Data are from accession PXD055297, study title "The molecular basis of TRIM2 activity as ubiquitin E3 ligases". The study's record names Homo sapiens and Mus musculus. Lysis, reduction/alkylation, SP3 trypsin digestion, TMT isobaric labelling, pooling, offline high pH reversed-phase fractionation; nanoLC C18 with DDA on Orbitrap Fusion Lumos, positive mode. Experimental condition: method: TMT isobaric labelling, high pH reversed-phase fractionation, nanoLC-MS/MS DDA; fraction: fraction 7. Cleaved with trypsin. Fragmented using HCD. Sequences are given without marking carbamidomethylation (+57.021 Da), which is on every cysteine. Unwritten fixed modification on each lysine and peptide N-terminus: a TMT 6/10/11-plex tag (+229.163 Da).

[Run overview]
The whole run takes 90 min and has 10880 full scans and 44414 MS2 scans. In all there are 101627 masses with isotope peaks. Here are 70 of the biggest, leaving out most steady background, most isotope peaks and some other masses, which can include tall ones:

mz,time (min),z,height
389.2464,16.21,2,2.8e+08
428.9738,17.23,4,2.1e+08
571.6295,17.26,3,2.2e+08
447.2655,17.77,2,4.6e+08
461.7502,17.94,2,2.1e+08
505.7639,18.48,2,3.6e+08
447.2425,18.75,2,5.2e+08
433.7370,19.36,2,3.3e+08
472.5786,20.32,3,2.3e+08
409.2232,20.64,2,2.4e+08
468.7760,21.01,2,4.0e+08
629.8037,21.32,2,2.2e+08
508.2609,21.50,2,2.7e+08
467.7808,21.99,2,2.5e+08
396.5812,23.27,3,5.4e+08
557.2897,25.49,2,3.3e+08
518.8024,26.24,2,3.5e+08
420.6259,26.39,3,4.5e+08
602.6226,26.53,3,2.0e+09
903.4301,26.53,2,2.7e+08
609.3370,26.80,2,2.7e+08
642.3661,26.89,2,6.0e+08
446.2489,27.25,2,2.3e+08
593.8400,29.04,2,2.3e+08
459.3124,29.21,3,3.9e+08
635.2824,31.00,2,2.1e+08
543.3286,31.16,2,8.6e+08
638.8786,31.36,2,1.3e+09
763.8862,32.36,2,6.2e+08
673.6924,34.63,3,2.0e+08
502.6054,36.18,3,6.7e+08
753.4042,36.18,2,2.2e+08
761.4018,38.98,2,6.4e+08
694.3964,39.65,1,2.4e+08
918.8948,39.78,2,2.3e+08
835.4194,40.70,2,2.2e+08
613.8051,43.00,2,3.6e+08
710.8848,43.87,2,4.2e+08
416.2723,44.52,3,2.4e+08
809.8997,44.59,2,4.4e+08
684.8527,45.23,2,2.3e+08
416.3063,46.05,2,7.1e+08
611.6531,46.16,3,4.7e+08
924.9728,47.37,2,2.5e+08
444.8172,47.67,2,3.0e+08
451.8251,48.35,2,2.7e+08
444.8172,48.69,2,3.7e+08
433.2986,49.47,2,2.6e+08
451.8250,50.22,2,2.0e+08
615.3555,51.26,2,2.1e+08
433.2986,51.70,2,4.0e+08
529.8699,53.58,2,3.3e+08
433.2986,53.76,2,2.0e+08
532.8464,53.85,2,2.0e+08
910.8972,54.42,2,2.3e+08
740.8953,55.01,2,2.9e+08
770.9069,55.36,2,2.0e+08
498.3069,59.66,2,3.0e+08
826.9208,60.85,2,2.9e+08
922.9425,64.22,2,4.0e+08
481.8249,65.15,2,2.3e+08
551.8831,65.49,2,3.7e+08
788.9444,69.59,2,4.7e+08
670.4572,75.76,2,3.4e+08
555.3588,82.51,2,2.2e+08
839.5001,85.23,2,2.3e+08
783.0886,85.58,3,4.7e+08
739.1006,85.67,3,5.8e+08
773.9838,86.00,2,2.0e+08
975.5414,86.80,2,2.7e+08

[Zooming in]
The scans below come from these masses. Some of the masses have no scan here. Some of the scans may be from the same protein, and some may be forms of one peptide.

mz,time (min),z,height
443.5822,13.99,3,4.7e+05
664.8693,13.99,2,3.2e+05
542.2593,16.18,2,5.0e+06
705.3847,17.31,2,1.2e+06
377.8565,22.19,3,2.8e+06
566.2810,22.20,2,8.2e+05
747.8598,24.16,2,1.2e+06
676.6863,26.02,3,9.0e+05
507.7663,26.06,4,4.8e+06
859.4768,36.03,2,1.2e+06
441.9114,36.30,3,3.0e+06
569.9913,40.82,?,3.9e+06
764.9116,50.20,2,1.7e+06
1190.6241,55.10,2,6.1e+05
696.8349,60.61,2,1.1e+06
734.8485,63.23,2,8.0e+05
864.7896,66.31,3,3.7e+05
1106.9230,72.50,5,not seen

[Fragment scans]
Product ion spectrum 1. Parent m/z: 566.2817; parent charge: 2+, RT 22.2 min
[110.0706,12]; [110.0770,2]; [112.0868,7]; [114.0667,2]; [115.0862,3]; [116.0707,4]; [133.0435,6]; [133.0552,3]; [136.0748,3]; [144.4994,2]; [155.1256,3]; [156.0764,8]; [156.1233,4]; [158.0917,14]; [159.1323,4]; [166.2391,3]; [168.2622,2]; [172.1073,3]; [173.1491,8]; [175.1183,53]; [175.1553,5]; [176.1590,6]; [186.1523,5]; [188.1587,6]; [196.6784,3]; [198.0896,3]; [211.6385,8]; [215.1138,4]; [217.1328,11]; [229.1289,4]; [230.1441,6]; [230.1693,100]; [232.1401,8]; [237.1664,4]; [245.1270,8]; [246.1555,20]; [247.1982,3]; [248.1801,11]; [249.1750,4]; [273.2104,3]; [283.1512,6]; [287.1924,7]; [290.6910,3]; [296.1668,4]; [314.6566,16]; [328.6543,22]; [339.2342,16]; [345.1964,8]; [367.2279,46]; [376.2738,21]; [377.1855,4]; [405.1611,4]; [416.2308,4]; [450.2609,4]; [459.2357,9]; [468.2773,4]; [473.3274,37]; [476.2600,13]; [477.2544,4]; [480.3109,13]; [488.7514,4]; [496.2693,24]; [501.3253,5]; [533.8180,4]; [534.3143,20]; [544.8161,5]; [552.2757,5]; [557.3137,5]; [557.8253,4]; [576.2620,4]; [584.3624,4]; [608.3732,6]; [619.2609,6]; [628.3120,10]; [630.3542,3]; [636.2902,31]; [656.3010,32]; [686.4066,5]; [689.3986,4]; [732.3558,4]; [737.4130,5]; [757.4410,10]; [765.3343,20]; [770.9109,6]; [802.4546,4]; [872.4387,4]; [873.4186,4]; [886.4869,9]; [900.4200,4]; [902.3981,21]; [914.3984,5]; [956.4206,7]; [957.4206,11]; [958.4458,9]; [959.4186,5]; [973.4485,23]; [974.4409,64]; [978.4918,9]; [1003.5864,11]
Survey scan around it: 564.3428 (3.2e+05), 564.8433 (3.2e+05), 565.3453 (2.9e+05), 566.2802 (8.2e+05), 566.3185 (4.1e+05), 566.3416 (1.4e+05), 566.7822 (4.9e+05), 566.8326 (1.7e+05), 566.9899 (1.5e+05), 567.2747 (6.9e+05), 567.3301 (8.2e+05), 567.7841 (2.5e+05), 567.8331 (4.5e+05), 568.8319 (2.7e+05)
Candidates, best first:
  HECPFGR, 99%
Source protein: Engulfment and cell motility protein 2 (Elmo2, Q8BHL5) (or a close relative)
Fragment ions: [(110.07, "H immonium"), (112.09, "R-NH3 immonium"), (133.04, "C(cam) immonium"), (158.09, "y1-NH3"), (175.12, "y1"), (215.11, "y2-NH3"), (230.17, "cleaved tag"), (232.14, "y2"), (339.23, "a1"), (367.23, "b1"), (405.16, "int CPF"), (459.24, "y4-NH3"), (468.28, "a2"), (476.26, "y4"), (496.27, "b2"), (619.26, "y5-NH3"), (636.29, "y5"), (656.30, "b3"), (765.33, "y6"), (900.42, "b5")]

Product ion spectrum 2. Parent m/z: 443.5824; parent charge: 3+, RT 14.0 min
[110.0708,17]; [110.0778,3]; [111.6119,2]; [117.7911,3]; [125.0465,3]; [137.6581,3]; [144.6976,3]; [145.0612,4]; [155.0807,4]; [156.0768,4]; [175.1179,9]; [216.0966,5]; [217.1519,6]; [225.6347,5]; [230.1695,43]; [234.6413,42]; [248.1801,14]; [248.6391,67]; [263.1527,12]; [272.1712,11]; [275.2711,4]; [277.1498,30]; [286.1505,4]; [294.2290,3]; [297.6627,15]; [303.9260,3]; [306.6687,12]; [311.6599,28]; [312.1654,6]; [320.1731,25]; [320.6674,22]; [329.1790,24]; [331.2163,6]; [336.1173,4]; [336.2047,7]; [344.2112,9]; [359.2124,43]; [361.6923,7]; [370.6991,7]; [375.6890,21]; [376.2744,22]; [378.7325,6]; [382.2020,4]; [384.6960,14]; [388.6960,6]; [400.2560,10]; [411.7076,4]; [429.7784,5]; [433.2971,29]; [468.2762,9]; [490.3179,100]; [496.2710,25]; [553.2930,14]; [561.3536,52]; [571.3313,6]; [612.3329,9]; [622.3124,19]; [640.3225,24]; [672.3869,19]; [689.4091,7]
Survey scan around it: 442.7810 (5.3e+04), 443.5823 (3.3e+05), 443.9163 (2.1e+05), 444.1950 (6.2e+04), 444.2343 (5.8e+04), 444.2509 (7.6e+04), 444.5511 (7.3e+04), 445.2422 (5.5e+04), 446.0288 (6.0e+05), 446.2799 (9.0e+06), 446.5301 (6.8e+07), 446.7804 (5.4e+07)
Candidates, best first:
  EHGSQAGGK, 99%
Source protein: Clustered mitochondria protein homolog (Cluh, A0A0R4J140)
Fragment ions: [(110.07, "H immonium"), (145.06, "int GS"), (216.10, "int SQ"), (217.15, "y2++"), (230.17, "cleaved tag"), (248.64, "b2++"), (277.15, "b3++"), (311.66, "b4-H2O++"), (320.67, "b4++"), (331.22, "a1"), (359.21, "b1"), (375.69, "b5-H2O++"), (376.27, "y1"), (384.70, "b5++"), (433.30, "y2"), (468.28, "a2"), (490.32, "y3"), (496.27, "b2"), (553.29, "b3"), (561.35, "y4"), (612.33, "a4"), (622.31, "b4-H2O"), (640.32, "b4"), (672.39, "y5-NH3"), (689.41, "y5")]

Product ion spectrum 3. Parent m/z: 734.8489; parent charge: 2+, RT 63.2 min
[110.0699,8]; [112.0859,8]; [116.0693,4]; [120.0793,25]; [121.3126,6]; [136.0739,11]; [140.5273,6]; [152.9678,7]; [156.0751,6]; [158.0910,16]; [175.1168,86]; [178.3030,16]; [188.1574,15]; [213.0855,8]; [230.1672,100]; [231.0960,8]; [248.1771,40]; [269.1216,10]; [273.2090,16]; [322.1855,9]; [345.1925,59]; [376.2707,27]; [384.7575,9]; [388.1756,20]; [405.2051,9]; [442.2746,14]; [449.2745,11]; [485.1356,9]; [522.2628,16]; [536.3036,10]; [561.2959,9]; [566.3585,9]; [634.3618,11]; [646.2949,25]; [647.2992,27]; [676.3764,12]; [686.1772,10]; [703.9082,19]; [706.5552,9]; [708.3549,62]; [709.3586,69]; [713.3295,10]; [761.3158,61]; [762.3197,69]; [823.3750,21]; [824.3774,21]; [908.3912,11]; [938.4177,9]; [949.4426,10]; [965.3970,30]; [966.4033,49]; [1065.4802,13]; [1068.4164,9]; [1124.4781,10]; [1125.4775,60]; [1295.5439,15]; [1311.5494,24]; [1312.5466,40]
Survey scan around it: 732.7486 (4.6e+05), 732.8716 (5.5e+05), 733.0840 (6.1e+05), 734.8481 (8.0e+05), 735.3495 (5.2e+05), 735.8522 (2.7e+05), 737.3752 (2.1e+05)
Candidates, best first:
  DWDDFGVTER, 99%
Source protein: Transmembrane protein 132E (Tmem132e, Q6IEE6)
Fragment ions: [(112.09, "R-NH3 immonium"), (120.08, "F immonium"), (158.09, "y1-NH3"), (175.12, "y1"), (230.17, "cleaved tag"), (345.19, "b1"), (388.18, "y3-NH3"), (405.21, "y3"), (561.30, "y5"), (646.29, "b3"), (708.35, "y6"), (761.32, "b4"), (823.38, "y7"), (824.38, "y7 iso1"), (908.39, "b5"), (938.42, "y8"), (965.40, "b6"), (1124.48, "y9")]

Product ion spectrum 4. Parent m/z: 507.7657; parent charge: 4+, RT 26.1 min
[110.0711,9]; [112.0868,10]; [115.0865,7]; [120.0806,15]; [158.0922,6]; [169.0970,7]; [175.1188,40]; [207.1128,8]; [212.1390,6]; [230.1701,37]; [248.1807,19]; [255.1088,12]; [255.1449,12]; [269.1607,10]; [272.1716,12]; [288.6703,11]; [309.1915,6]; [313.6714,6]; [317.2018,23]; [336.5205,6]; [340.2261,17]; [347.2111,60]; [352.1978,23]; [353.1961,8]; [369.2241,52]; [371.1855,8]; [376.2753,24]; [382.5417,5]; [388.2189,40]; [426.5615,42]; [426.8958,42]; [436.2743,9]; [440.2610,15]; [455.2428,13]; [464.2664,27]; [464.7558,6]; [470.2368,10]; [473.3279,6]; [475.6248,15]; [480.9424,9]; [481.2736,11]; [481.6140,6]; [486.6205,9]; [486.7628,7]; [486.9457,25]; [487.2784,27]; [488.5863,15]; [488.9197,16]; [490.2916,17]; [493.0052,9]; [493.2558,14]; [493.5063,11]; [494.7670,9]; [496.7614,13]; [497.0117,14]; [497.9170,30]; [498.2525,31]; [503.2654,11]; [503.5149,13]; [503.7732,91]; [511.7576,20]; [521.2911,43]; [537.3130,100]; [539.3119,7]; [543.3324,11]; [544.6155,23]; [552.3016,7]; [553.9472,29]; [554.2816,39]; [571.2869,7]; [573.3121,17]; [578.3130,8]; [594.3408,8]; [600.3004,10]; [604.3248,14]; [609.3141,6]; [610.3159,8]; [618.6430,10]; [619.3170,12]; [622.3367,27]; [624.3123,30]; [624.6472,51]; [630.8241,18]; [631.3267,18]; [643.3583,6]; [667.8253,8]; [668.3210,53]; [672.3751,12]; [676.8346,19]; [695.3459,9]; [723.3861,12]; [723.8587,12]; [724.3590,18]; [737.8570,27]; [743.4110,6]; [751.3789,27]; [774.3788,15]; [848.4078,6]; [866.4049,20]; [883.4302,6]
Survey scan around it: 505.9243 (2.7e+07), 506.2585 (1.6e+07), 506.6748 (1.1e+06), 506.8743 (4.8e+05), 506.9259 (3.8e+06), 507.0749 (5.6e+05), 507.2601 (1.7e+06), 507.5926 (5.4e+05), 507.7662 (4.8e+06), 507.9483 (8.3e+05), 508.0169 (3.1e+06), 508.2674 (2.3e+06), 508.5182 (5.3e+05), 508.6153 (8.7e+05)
Candidates, best first:
  SFGTEDRPTDRPAPPR, 99%
Source protein: Protein LSM14 homolog B (Lsm14b, Q8CGC4)
Fragment ions: [(112.09, "R-NH3 immonium"), (120.08, "F immonium"), (158.09, "y1-NH3"), (169.10, "int PA"), (175.12, "y1"), (230.17, "cleaved tag"), (255.14, "y2-NH3"), (269.16, "y5++"), (272.17, "y2"), (317.20, "b1"), (347.21, "y6++"), (352.20, "y3-NH3"), (369.22, "y3"), (388.22, "y10+++"), (426.56, "y11+++"), (426.90, "y11+++ iso1"), (436.27, "a2"), (440.26, "y4"), (455.24, "y8++"), (464.27, "b2"), (470.24, "int DRPT"), (494.77, "y9-H2O++"), (497.92, "b11+++"), (498.25, "b11+++ iso1"), (503.51, "p-NH3++++"), (503.77, "y9++"), (511.76, "b7++"), (521.29, "b3"), (537.31, "y5"), (553.95, "b13+++"), (554.28, "b13+++ iso1"), (571.29, "y15+++"), (573.31, "y10-NH3++"), (594.34, "a4"), (604.32, "b4-H2O"), (618.64, "b15+++"), (622.34, "b4"), (630.82, "y11-NH3++"), (631.33, "y11-NH3++ iso1"), (668.32, "b10++"), (695.35, "y12-NH3++"), (723.39, "a5"), (737.86, "b11-NH3++"), (751.38, "b5"), (774.38, "y14-NH3++"), (866.40, "b6")]

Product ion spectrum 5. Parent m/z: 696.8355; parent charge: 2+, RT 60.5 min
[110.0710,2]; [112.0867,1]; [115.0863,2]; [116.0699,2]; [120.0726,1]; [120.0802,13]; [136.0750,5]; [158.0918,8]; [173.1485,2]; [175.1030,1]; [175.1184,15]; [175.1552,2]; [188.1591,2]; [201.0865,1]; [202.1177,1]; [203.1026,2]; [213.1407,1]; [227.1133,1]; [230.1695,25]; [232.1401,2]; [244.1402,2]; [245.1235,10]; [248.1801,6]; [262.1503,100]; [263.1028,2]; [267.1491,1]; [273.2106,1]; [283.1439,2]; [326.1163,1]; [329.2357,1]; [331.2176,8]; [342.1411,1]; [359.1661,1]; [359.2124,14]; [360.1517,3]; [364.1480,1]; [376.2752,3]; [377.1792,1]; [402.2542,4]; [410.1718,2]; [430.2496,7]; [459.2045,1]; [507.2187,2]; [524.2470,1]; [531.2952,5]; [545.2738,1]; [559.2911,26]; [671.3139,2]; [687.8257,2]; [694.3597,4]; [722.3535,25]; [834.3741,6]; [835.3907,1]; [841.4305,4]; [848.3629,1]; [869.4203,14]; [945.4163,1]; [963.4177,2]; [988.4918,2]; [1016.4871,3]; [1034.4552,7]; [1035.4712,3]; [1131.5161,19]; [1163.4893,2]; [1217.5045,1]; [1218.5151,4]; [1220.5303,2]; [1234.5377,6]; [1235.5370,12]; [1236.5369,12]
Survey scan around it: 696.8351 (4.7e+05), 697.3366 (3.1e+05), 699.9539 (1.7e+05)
Candidates, best first:
  EAEYFFDSR, 99%
Source protein: Terminal uridylyltransferase 4 (Tut4, B2RX14)
Fragment ions: [(112.09, "R-NH3 immonium"), (120.08, "F immonium"), (136.08, "Y immonium"), (158.09, "y1-NH3"), (175.12, "y1"), (201.09, "int AE"), (230.17, "cleaved tag"), (244.14, "y2-H2O"), (245.12, "y2-NH3"), (262.15, "y2"), (263.10, "int FD"), (331.22, "a1"), (359.17, "y3-H2O"), (359.21, "b1"), (360.15, "y3-NH3"), (364.15, "int AEY"), (377.18, "y3"), (402.25, "a2"), (410.17, "int FFD"), (430.25, "b2"), (507.22, "y4-NH3"), (524.25, "y4"), (531.30, "a3"), (559.29, "b3"), (671.31, "y5"), (687.83, "p-H2O++"), (694.36, "a4"), (722.35, "b4"), (834.37, "y6"), (841.43, "a5"), (869.42, "b5"), (945.42, "y7-H2O"), (963.42, "y7"), (988.49, "a6"), (1016.49, "b6"), (1034.46, "y8"), (1131.52, "b7")]

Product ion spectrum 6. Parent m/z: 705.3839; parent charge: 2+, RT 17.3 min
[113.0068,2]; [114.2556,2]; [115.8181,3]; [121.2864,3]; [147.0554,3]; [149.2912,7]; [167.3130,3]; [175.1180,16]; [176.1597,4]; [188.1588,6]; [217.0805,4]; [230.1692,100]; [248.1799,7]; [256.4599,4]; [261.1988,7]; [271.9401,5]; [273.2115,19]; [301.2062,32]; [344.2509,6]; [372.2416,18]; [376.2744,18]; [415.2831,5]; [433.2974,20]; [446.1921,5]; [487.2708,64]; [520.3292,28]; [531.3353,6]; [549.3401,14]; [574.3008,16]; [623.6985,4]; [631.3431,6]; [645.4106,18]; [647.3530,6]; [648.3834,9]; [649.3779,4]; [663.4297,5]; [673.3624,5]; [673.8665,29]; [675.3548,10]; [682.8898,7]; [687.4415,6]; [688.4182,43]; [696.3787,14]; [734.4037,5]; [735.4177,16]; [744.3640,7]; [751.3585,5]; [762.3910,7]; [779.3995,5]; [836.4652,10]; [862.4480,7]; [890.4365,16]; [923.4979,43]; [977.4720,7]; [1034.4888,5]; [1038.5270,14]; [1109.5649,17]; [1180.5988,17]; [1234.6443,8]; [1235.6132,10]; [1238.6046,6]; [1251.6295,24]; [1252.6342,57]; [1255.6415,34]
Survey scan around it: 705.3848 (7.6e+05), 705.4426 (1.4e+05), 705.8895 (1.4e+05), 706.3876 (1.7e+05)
Candidates, best first:
  AADSTSQSGK, 99%
Source protein: Activating transcription factor 7-interacting protein 1 (Atf7ip, Q7TT18)
Fragment ions: [(230.17, "cleaved tag"), (273.21, "a1"), (301.21, "b1"), (344.25, "a2"), (372.24, "b2"), (376.27, "y1"), (415.28, "y2-H2O"), (433.30, "y2"), (487.27, "b3"), (520.33, "y3"), (574.30, "b4"), (647.35, "a5"), (648.38, "y4"), (675.35, "b5"), (696.38, "p-H2O++"), (735.42, "y5"), (744.36, "b6-H2O"), (762.39, "b6"), (836.47, "y6"), (862.45, "a7"), (890.44, "b7"), (923.50, "y7"), (977.47, "b8"), (1034.49, "b9"), (1038.53, "y8"), (1109.56, "y9")]

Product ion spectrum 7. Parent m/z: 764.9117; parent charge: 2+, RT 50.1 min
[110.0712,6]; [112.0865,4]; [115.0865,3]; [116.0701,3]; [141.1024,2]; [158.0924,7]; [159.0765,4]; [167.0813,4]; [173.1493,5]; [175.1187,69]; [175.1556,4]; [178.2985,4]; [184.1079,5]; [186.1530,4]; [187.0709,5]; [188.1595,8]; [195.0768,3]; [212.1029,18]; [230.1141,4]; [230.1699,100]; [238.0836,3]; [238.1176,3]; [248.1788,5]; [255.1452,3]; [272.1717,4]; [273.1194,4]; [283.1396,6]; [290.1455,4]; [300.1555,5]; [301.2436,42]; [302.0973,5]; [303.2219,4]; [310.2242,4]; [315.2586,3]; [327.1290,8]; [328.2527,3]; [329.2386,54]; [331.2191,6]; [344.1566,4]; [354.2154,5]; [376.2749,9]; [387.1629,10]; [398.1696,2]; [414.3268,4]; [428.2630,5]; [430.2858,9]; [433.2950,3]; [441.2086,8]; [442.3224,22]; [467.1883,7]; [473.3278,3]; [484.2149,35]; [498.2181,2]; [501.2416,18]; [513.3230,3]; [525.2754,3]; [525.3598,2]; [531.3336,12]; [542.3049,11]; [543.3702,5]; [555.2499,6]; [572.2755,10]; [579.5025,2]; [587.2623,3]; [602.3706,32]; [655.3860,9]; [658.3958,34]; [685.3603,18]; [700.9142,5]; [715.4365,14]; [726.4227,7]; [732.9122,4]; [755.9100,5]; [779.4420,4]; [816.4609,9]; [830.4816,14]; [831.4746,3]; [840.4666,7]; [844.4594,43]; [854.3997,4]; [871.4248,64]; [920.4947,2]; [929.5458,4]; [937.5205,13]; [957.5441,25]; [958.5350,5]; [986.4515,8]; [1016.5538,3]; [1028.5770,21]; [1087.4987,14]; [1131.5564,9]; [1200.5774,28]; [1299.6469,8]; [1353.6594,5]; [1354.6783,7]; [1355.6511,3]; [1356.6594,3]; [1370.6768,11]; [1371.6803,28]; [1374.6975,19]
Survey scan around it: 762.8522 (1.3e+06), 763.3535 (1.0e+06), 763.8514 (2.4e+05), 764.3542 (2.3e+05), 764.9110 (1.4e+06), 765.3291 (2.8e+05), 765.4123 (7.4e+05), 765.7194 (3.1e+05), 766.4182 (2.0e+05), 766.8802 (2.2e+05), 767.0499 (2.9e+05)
Candidates, best first:
  VLTDGELAPNDR, 99%
Source protein: Terminal uridylyltransferase 4 (Tut4, B2RX14)
Fragment ions: [(112.09, "R-NH3 immonium"), (158.09, "y1-NH3"), (159.08, "int GE-CO"), (175.12, "y1"), (184.11, "int PN-CO"), (187.07, "int GE"), (212.10, "int PN"), (230.17, "cleaved tag"), (273.12, "y2-NH3"), (283.14, "int APN"), (290.15, "y2"), (300.16, "int GEL"), (301.24, "a1"), (302.10, "int DGE"), (327.13, "int PND"), (329.24, "b1"), (387.16, "y3-NH3"), (414.33, "a2"), (442.32, "b2"), (484.21, "y4-NH3"), (501.24, "y4"), (525.36, "b3-H2O"), (543.37, "b3"), (555.25, "y5-NH3"), (572.28, "y5"), (658.40, "b4"), (685.36, "y6"), (755.91, "p-H2O++"), (816.46, "a6"), (844.46, "b6"), (854.40, "y8-NH3"), (871.42, "y8"), (929.55, "a7"), (957.54, "b7"), (986.45, "y9"), (1028.58, "b8"), (1087.50, "y10"), (1200.58, "y11")]

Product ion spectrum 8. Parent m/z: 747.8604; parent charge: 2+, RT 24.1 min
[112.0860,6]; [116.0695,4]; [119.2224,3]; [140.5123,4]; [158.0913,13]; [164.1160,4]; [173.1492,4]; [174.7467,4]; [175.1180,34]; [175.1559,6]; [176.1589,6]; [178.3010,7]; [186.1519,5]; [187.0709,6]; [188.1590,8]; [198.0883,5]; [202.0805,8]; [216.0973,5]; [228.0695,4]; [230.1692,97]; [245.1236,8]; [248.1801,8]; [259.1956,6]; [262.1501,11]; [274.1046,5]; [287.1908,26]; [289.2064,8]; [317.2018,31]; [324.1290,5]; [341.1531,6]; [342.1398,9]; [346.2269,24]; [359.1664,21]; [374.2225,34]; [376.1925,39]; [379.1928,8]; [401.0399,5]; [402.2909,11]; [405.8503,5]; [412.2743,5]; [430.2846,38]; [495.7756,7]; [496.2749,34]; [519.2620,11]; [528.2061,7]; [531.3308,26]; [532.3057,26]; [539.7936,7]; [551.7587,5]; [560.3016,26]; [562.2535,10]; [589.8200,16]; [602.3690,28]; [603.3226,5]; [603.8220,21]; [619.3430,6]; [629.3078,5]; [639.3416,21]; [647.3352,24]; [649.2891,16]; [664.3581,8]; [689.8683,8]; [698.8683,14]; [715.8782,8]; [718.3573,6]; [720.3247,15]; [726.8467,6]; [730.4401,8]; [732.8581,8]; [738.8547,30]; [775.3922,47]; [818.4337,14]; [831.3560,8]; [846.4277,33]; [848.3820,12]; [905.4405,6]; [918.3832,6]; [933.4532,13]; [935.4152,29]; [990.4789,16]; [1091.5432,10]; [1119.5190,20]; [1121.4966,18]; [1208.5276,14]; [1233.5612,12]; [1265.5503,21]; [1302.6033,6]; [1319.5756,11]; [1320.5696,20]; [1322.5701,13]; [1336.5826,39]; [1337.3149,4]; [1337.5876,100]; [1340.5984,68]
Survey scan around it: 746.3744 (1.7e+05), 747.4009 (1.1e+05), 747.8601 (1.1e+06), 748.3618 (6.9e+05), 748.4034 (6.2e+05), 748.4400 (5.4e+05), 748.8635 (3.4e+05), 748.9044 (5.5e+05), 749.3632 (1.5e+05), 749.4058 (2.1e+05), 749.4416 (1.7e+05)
Candidates, best first:
  GSWSQASGENSR, 99%
Source protein: Lysine-specific demethylase 3B (Kdm3b, Q6ZPY7)
Fragment ions: [(112.09, "R-NH3 immonium"), (158.09, "y1-NH3"), (175.12, "y1"), (198.09, "int ASG-H2O"), (216.10, "int ASG"), (230.17, "cleaved tag"), (245.12, "y2-NH3"), (259.20, "a1"), (262.15, "y2"), (274.10, "int SGE"), (287.19, "b1"), (346.23, "a2"), (359.17, "y3-NH3"), (374.22, "b2"), (376.19, "y3"), (532.31, "a3"), (560.30, "b3"), (562.25, "y5"), (647.34, "b4"), (649.29, "y6"), (720.32, "y7"), (738.85, "p-H2O++"), (775.39, "b5"), (818.43, "a6"), (831.36, "y8-NH3"), (846.43, "b6"), (848.38, "y8"), (918.38, "y9-NH3"), (933.45, "b7"), (935.42, "y9"), (990.48, "b8"), (1119.52, "b9"), (1121.50, "y10"), (1208.53, "y11"), (1233.56, "b10")]

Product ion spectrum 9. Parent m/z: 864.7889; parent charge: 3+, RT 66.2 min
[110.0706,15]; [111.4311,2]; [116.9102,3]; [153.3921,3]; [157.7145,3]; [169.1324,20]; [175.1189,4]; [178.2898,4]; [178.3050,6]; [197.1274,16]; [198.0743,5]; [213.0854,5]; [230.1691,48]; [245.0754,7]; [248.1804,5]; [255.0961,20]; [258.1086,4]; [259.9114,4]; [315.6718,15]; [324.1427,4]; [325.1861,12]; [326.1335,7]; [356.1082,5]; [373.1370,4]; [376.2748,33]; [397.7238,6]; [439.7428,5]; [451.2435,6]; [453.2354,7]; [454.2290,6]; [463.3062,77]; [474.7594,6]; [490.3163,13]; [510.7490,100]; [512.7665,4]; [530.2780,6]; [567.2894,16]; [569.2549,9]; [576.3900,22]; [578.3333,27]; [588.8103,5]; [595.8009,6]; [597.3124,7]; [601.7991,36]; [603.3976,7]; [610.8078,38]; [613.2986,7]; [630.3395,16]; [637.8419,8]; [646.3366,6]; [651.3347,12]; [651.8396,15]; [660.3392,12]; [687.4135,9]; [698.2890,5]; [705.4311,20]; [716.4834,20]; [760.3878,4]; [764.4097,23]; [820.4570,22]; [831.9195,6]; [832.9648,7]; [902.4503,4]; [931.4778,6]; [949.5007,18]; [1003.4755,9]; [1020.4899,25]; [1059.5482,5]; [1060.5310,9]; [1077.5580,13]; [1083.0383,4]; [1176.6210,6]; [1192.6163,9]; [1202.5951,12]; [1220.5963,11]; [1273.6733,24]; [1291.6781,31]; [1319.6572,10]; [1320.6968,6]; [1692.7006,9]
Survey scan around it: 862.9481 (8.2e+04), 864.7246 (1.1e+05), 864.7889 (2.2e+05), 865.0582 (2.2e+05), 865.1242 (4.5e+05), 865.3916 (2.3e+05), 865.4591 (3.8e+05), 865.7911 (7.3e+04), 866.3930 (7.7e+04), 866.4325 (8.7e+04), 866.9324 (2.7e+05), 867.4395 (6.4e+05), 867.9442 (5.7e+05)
Candidates, best first:
  REDFQDISVPVQEDELSK, 99%
Source protein: Ubiquitin carboxyl-terminal hydrolase 1 (Usp1, Q8BJQ2)
Fragment ions: [(169.13, "int VP-CO"), (197.13, "int VP"), (230.17, "cleaved tag"), (245.08, "int ED"), (258.11, "int QE"), (315.67, "b3++"), (325.19, "int PVQ"), (376.27, "y1"), (453.24, "b5++"), (454.23, "int PVQE"), (463.31, "y2"), (510.75, "b6++"), (530.28, "y7-H2O++"), (567.29, "b7++"), (569.25, "int PVQED"), (576.39, "y3"), (588.81, "y8++"), (601.80, "b8-H2O++"), (610.81, "b8++"), (630.34, "b3"), (651.33, "b9-H2O++"), (651.84, "b9-H2O++ iso1"), (660.34, "b9++"), (687.41, "y4-H2O"), (705.43, "y4"), (760.39, "b4-NH3"), (820.46, "y5"), (949.50, "y6"), (1020.49, "b6"), (1059.55, "y7-H2O"), (1060.53, "y7-NH3"), (1077.56, "y7"), (1176.62, "y8"), (1192.62, "a8"), (1202.60, "b8-H2O"), (1220.60, "b8"), (1273.67, "y9")]

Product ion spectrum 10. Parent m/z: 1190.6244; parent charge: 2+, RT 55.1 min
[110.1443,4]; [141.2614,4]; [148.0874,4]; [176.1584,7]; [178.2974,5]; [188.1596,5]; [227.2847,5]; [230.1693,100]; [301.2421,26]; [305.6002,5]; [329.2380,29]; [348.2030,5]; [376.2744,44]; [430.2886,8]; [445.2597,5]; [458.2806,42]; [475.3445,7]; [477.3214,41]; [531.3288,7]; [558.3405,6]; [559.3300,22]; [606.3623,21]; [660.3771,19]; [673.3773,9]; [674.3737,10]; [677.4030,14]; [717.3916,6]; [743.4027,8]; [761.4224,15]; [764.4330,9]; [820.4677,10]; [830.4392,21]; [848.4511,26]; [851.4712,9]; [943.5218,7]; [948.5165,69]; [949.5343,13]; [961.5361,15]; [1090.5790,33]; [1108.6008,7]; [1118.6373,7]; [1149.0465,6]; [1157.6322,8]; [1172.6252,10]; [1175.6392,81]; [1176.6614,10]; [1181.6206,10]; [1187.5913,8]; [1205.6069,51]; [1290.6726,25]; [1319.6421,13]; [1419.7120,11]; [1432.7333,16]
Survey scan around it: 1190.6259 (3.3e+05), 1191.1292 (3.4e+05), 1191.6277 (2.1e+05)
Candidates, best first:
  VETTTSLEN[+0.9840]GGLPSSAETK, 99%
Source protein: Clustered mitochondria protein homolog (Cluh, A0A0R4J140)
Fragment ions: [(230.17, "cleaved tag"), (301.24, "a1"), (329.24, "b1"), (376.27, "y1"), (430.29, "a2"), (458.28, "b2"), (477.32, "y2"), (531.33, "a3"), (559.33, "b3"), (606.36, "y3"), (660.38, "b4"), (677.40, "y4"), (761.42, "b5"), (764.43, "y5"), (830.44, "b6-H2O"), (848.45, "b6"), (851.47, "y6"), (943.52, "b7-H2O"), (948.52, "y7"), (961.54, "b7"), (1090.58, "b8"), (1157.63, "y10-H2O"), (1175.64, "y10"), (1181.62, "p-H2O++"), (1187.59, "b9-H2O"), (1205.61, "b9"), (1290.67, "y11"), (1319.64, "b11"), (1419.71, "y12"), (1432.73, "b12")]

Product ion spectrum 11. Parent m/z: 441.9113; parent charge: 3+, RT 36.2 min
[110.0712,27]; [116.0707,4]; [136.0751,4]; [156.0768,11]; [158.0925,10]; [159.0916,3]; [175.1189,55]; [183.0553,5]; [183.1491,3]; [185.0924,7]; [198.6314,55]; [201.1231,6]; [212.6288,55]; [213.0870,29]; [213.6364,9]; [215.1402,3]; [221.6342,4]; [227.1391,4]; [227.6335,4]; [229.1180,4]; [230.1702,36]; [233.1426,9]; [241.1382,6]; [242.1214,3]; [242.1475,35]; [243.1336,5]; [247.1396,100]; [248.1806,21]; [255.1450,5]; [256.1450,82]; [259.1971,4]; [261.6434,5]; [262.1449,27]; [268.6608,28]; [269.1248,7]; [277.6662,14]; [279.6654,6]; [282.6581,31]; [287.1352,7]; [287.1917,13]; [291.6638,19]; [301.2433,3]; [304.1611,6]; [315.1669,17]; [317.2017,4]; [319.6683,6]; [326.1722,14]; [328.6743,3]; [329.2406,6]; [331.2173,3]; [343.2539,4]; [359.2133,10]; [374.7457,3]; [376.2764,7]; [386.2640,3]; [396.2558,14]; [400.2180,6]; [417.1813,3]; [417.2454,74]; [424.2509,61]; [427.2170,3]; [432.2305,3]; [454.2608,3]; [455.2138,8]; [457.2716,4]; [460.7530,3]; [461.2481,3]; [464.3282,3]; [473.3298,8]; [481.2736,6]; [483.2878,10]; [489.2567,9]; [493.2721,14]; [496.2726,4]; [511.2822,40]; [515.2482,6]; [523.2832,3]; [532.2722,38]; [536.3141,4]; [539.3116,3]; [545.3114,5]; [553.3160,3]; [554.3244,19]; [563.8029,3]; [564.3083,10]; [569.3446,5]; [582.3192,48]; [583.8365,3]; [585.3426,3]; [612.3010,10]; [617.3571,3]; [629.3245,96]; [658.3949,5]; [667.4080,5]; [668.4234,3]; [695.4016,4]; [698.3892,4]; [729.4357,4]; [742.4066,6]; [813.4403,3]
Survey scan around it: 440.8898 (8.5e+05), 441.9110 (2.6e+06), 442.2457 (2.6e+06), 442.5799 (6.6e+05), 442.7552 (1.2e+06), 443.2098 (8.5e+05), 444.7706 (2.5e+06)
Candidates, best first:
  GHSALPDLER, 99%
Source protein: Transmembrane protein 132E (Tmem132e, Q6IEE6)
Fragment ions: [(110.07, "H immonium"), (158.09, "y1-NH3"), (175.12, "y1"), (185.09, "int PD-CO"), (201.12, "int DL-CO"), (212.63, "b2++"), (213.09, "int PD"), (215.14, "int LE-CO"), (229.12, "int DL"), (230.17, "cleaved tag"), (243.13, "int LE"), (247.14, "b3-H2O++"), (256.15, "b3++"), (259.20, "a1"), (282.66, "b4-H2O++"), (287.14, "y2-NH3"), (287.19, "b1"), (291.66, "b4++"), (304.16, "y2"), (315.17, "y5++"), (326.17, "int LPD"), (396.26, "a2"), (400.22, "y3-NH3"), (417.25, "y3"), (424.25, "b2"), (455.21, "int PDLE"), (483.29, "a3"), (493.27, "b3-H2O"), (511.28, "b3"), (515.25, "y4-NH3"), (532.27, "y4"), (554.32, "a4"), (564.31, "b4-H2O"), (582.32, "b4"), (612.30, "y5-NH3"), (629.32, "y5"), (667.41, "a5"), (695.40, "b5"), (742.41, "y6"), (813.44, "y7")]

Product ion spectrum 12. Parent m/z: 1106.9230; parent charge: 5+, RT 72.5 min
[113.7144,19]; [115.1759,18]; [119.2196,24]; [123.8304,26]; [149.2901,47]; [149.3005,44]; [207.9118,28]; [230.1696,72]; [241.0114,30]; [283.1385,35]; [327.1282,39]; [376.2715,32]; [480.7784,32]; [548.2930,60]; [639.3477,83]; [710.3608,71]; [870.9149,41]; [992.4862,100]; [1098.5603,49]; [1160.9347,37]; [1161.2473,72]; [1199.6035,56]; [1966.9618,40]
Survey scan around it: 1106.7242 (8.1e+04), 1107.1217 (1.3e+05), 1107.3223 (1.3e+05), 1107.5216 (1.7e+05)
Candidates, best first: none found

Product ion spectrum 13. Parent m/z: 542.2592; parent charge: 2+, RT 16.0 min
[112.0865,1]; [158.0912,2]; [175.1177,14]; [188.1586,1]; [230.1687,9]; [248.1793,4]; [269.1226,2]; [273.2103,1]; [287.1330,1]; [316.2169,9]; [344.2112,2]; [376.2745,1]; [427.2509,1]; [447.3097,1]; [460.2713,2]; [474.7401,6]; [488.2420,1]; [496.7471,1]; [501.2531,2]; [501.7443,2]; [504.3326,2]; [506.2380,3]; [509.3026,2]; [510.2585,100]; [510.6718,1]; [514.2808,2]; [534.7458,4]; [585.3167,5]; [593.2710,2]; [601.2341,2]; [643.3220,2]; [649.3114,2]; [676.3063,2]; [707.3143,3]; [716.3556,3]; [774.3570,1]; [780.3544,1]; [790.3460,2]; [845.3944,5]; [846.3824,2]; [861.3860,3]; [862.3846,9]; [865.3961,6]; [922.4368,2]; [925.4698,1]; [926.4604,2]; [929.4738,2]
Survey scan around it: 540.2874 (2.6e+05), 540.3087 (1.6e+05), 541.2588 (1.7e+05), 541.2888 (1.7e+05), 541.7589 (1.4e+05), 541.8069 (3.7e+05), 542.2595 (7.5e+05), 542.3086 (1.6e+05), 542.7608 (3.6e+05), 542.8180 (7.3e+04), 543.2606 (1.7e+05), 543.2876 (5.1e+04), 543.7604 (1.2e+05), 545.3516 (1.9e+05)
Candidates, best first:
  NM[+15.9949]SAMER, 99%
Source protein: Actin-related protein 2/3 complex subunit 1A (Arpc1a, Q9R0Q6)
Fragment ions: [(112.09, "R-NH3 immonium"), (158.09, "y1-NH3"), (175.12, "y1"), (230.17, "cleaved tag"), (287.13, "y2-NH3"), (316.22, "a1"), (344.21, "b1"), (427.25, "b2-CH4SO"), (506.24, "y4"), (510.26, "p-CH4SO++"), (514.28, "b3-CH4SO"), (585.32, "b4-CH4SO"), (593.27, "y5"), (649.31, "b4"), (676.31, "y6-CH4SO"), (716.36, "b5-CH4SO"), (780.35, "b5"), (845.39, "b6-CH4SO")]

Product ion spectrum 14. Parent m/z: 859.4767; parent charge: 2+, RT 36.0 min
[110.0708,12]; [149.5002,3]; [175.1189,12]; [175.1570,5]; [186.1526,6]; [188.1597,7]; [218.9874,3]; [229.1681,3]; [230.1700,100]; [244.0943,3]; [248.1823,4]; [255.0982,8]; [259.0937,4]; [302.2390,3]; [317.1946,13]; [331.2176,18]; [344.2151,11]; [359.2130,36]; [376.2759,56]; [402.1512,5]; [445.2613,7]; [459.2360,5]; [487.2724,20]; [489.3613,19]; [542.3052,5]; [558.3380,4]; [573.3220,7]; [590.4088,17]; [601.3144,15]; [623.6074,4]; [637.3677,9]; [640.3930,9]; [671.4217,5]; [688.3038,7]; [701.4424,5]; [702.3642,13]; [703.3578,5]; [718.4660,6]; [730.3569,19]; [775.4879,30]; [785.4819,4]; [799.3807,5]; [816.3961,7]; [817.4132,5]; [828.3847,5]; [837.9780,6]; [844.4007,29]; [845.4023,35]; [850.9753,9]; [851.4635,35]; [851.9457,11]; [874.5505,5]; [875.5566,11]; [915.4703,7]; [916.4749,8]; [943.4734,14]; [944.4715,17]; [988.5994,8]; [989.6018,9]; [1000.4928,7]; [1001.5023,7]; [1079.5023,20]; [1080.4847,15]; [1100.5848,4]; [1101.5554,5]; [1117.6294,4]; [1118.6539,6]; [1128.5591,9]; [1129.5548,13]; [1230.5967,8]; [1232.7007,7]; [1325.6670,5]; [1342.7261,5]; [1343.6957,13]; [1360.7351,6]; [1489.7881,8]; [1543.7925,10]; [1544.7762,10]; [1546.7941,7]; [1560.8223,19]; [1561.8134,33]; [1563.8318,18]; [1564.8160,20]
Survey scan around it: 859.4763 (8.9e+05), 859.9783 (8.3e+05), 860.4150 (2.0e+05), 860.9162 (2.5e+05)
Candidates, best first:
  EQNENVGQTLK, 99%
Source protein: HAUS augmin-like complex subunit 5 (Haus5, Q9D786)
Fragment ions: [(230.17, "cleaved tag"), (331.22, "a1"), (359.21, "b1"), (376.28, "y1"), (487.27, "b2"), (489.36, "y2"), (573.32, "a3"), (590.41, "y3"), (601.31, "b3"), (701.44, "y4-NH3"), (702.36, "a4"), (718.47, "y4"), (730.36, "b4"), (775.49, "y5"), (844.40, "b5"), (874.55, "y6"), (915.47, "a6"), (943.47, "b6"), (988.60, "y7"), (989.60, "y7 iso1"), (1000.49, "b7"), (1001.50, "b7 iso1"), (1128.56, "b8"), (1342.73, "y10-NH3")]

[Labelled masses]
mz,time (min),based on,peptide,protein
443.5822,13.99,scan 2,EHGSQAGGK,Cluh
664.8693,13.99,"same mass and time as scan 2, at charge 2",EHGSQAGGK,Cluh
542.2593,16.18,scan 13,NM[+15.9949]SAMER,Arpc1a
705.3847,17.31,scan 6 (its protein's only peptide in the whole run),AADSTSQSGK,Atf7ip (rests on one peptide)
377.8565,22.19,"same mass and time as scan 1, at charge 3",HECPFGR,Elmo2 (or a close relative)
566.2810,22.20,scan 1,HECPFGR,Elmo2 (or a close relative)
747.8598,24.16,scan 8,GSWSQASGENSR,Kdm3b
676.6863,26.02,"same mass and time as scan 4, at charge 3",SFGTEDRPTDRPAPPR,Lsm14b
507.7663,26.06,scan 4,SFGTEDRPTDRPAPPR,Lsm14b
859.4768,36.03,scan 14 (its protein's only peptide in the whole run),EQNENVGQTLK,Haus5 (rests on one peptide)
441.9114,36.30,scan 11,GHSALPDLER,Tmem132e
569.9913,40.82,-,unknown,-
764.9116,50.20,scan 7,VLTDGELAPNDR,Tut4
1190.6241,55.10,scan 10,VETTTSLEN[+0.9840]GGLPSSAETK,Cluh
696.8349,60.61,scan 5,EAEYFFDSR,Tut4
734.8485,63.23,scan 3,DWDDFGVTER,Tmem132e
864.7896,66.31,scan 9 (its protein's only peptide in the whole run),REDFQDISVPVQEDELSK,Usp1 (rests on one peptide)
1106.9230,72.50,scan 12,unknown,-

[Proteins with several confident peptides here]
- Scans 2 and 10: 2 peptides of Clustered mitochondria protein homolog (Cluh, A0A0R4J140). These scans cover residues 19-27 and 674-692 of its 1353 residues.
- Scans 3 and 11: 2 peptides of Transmembrane protein 132E (Tmem132e, Q6IEE6). These scans cover residues 152-161 and 419-428 of its 1074 residues.
- Scans 5 and 7: 2 peptides of Terminal uridylyltransferase 4 (Tut4, B2RX14). These scans cover residues 1290-1310 of its 1644 residues.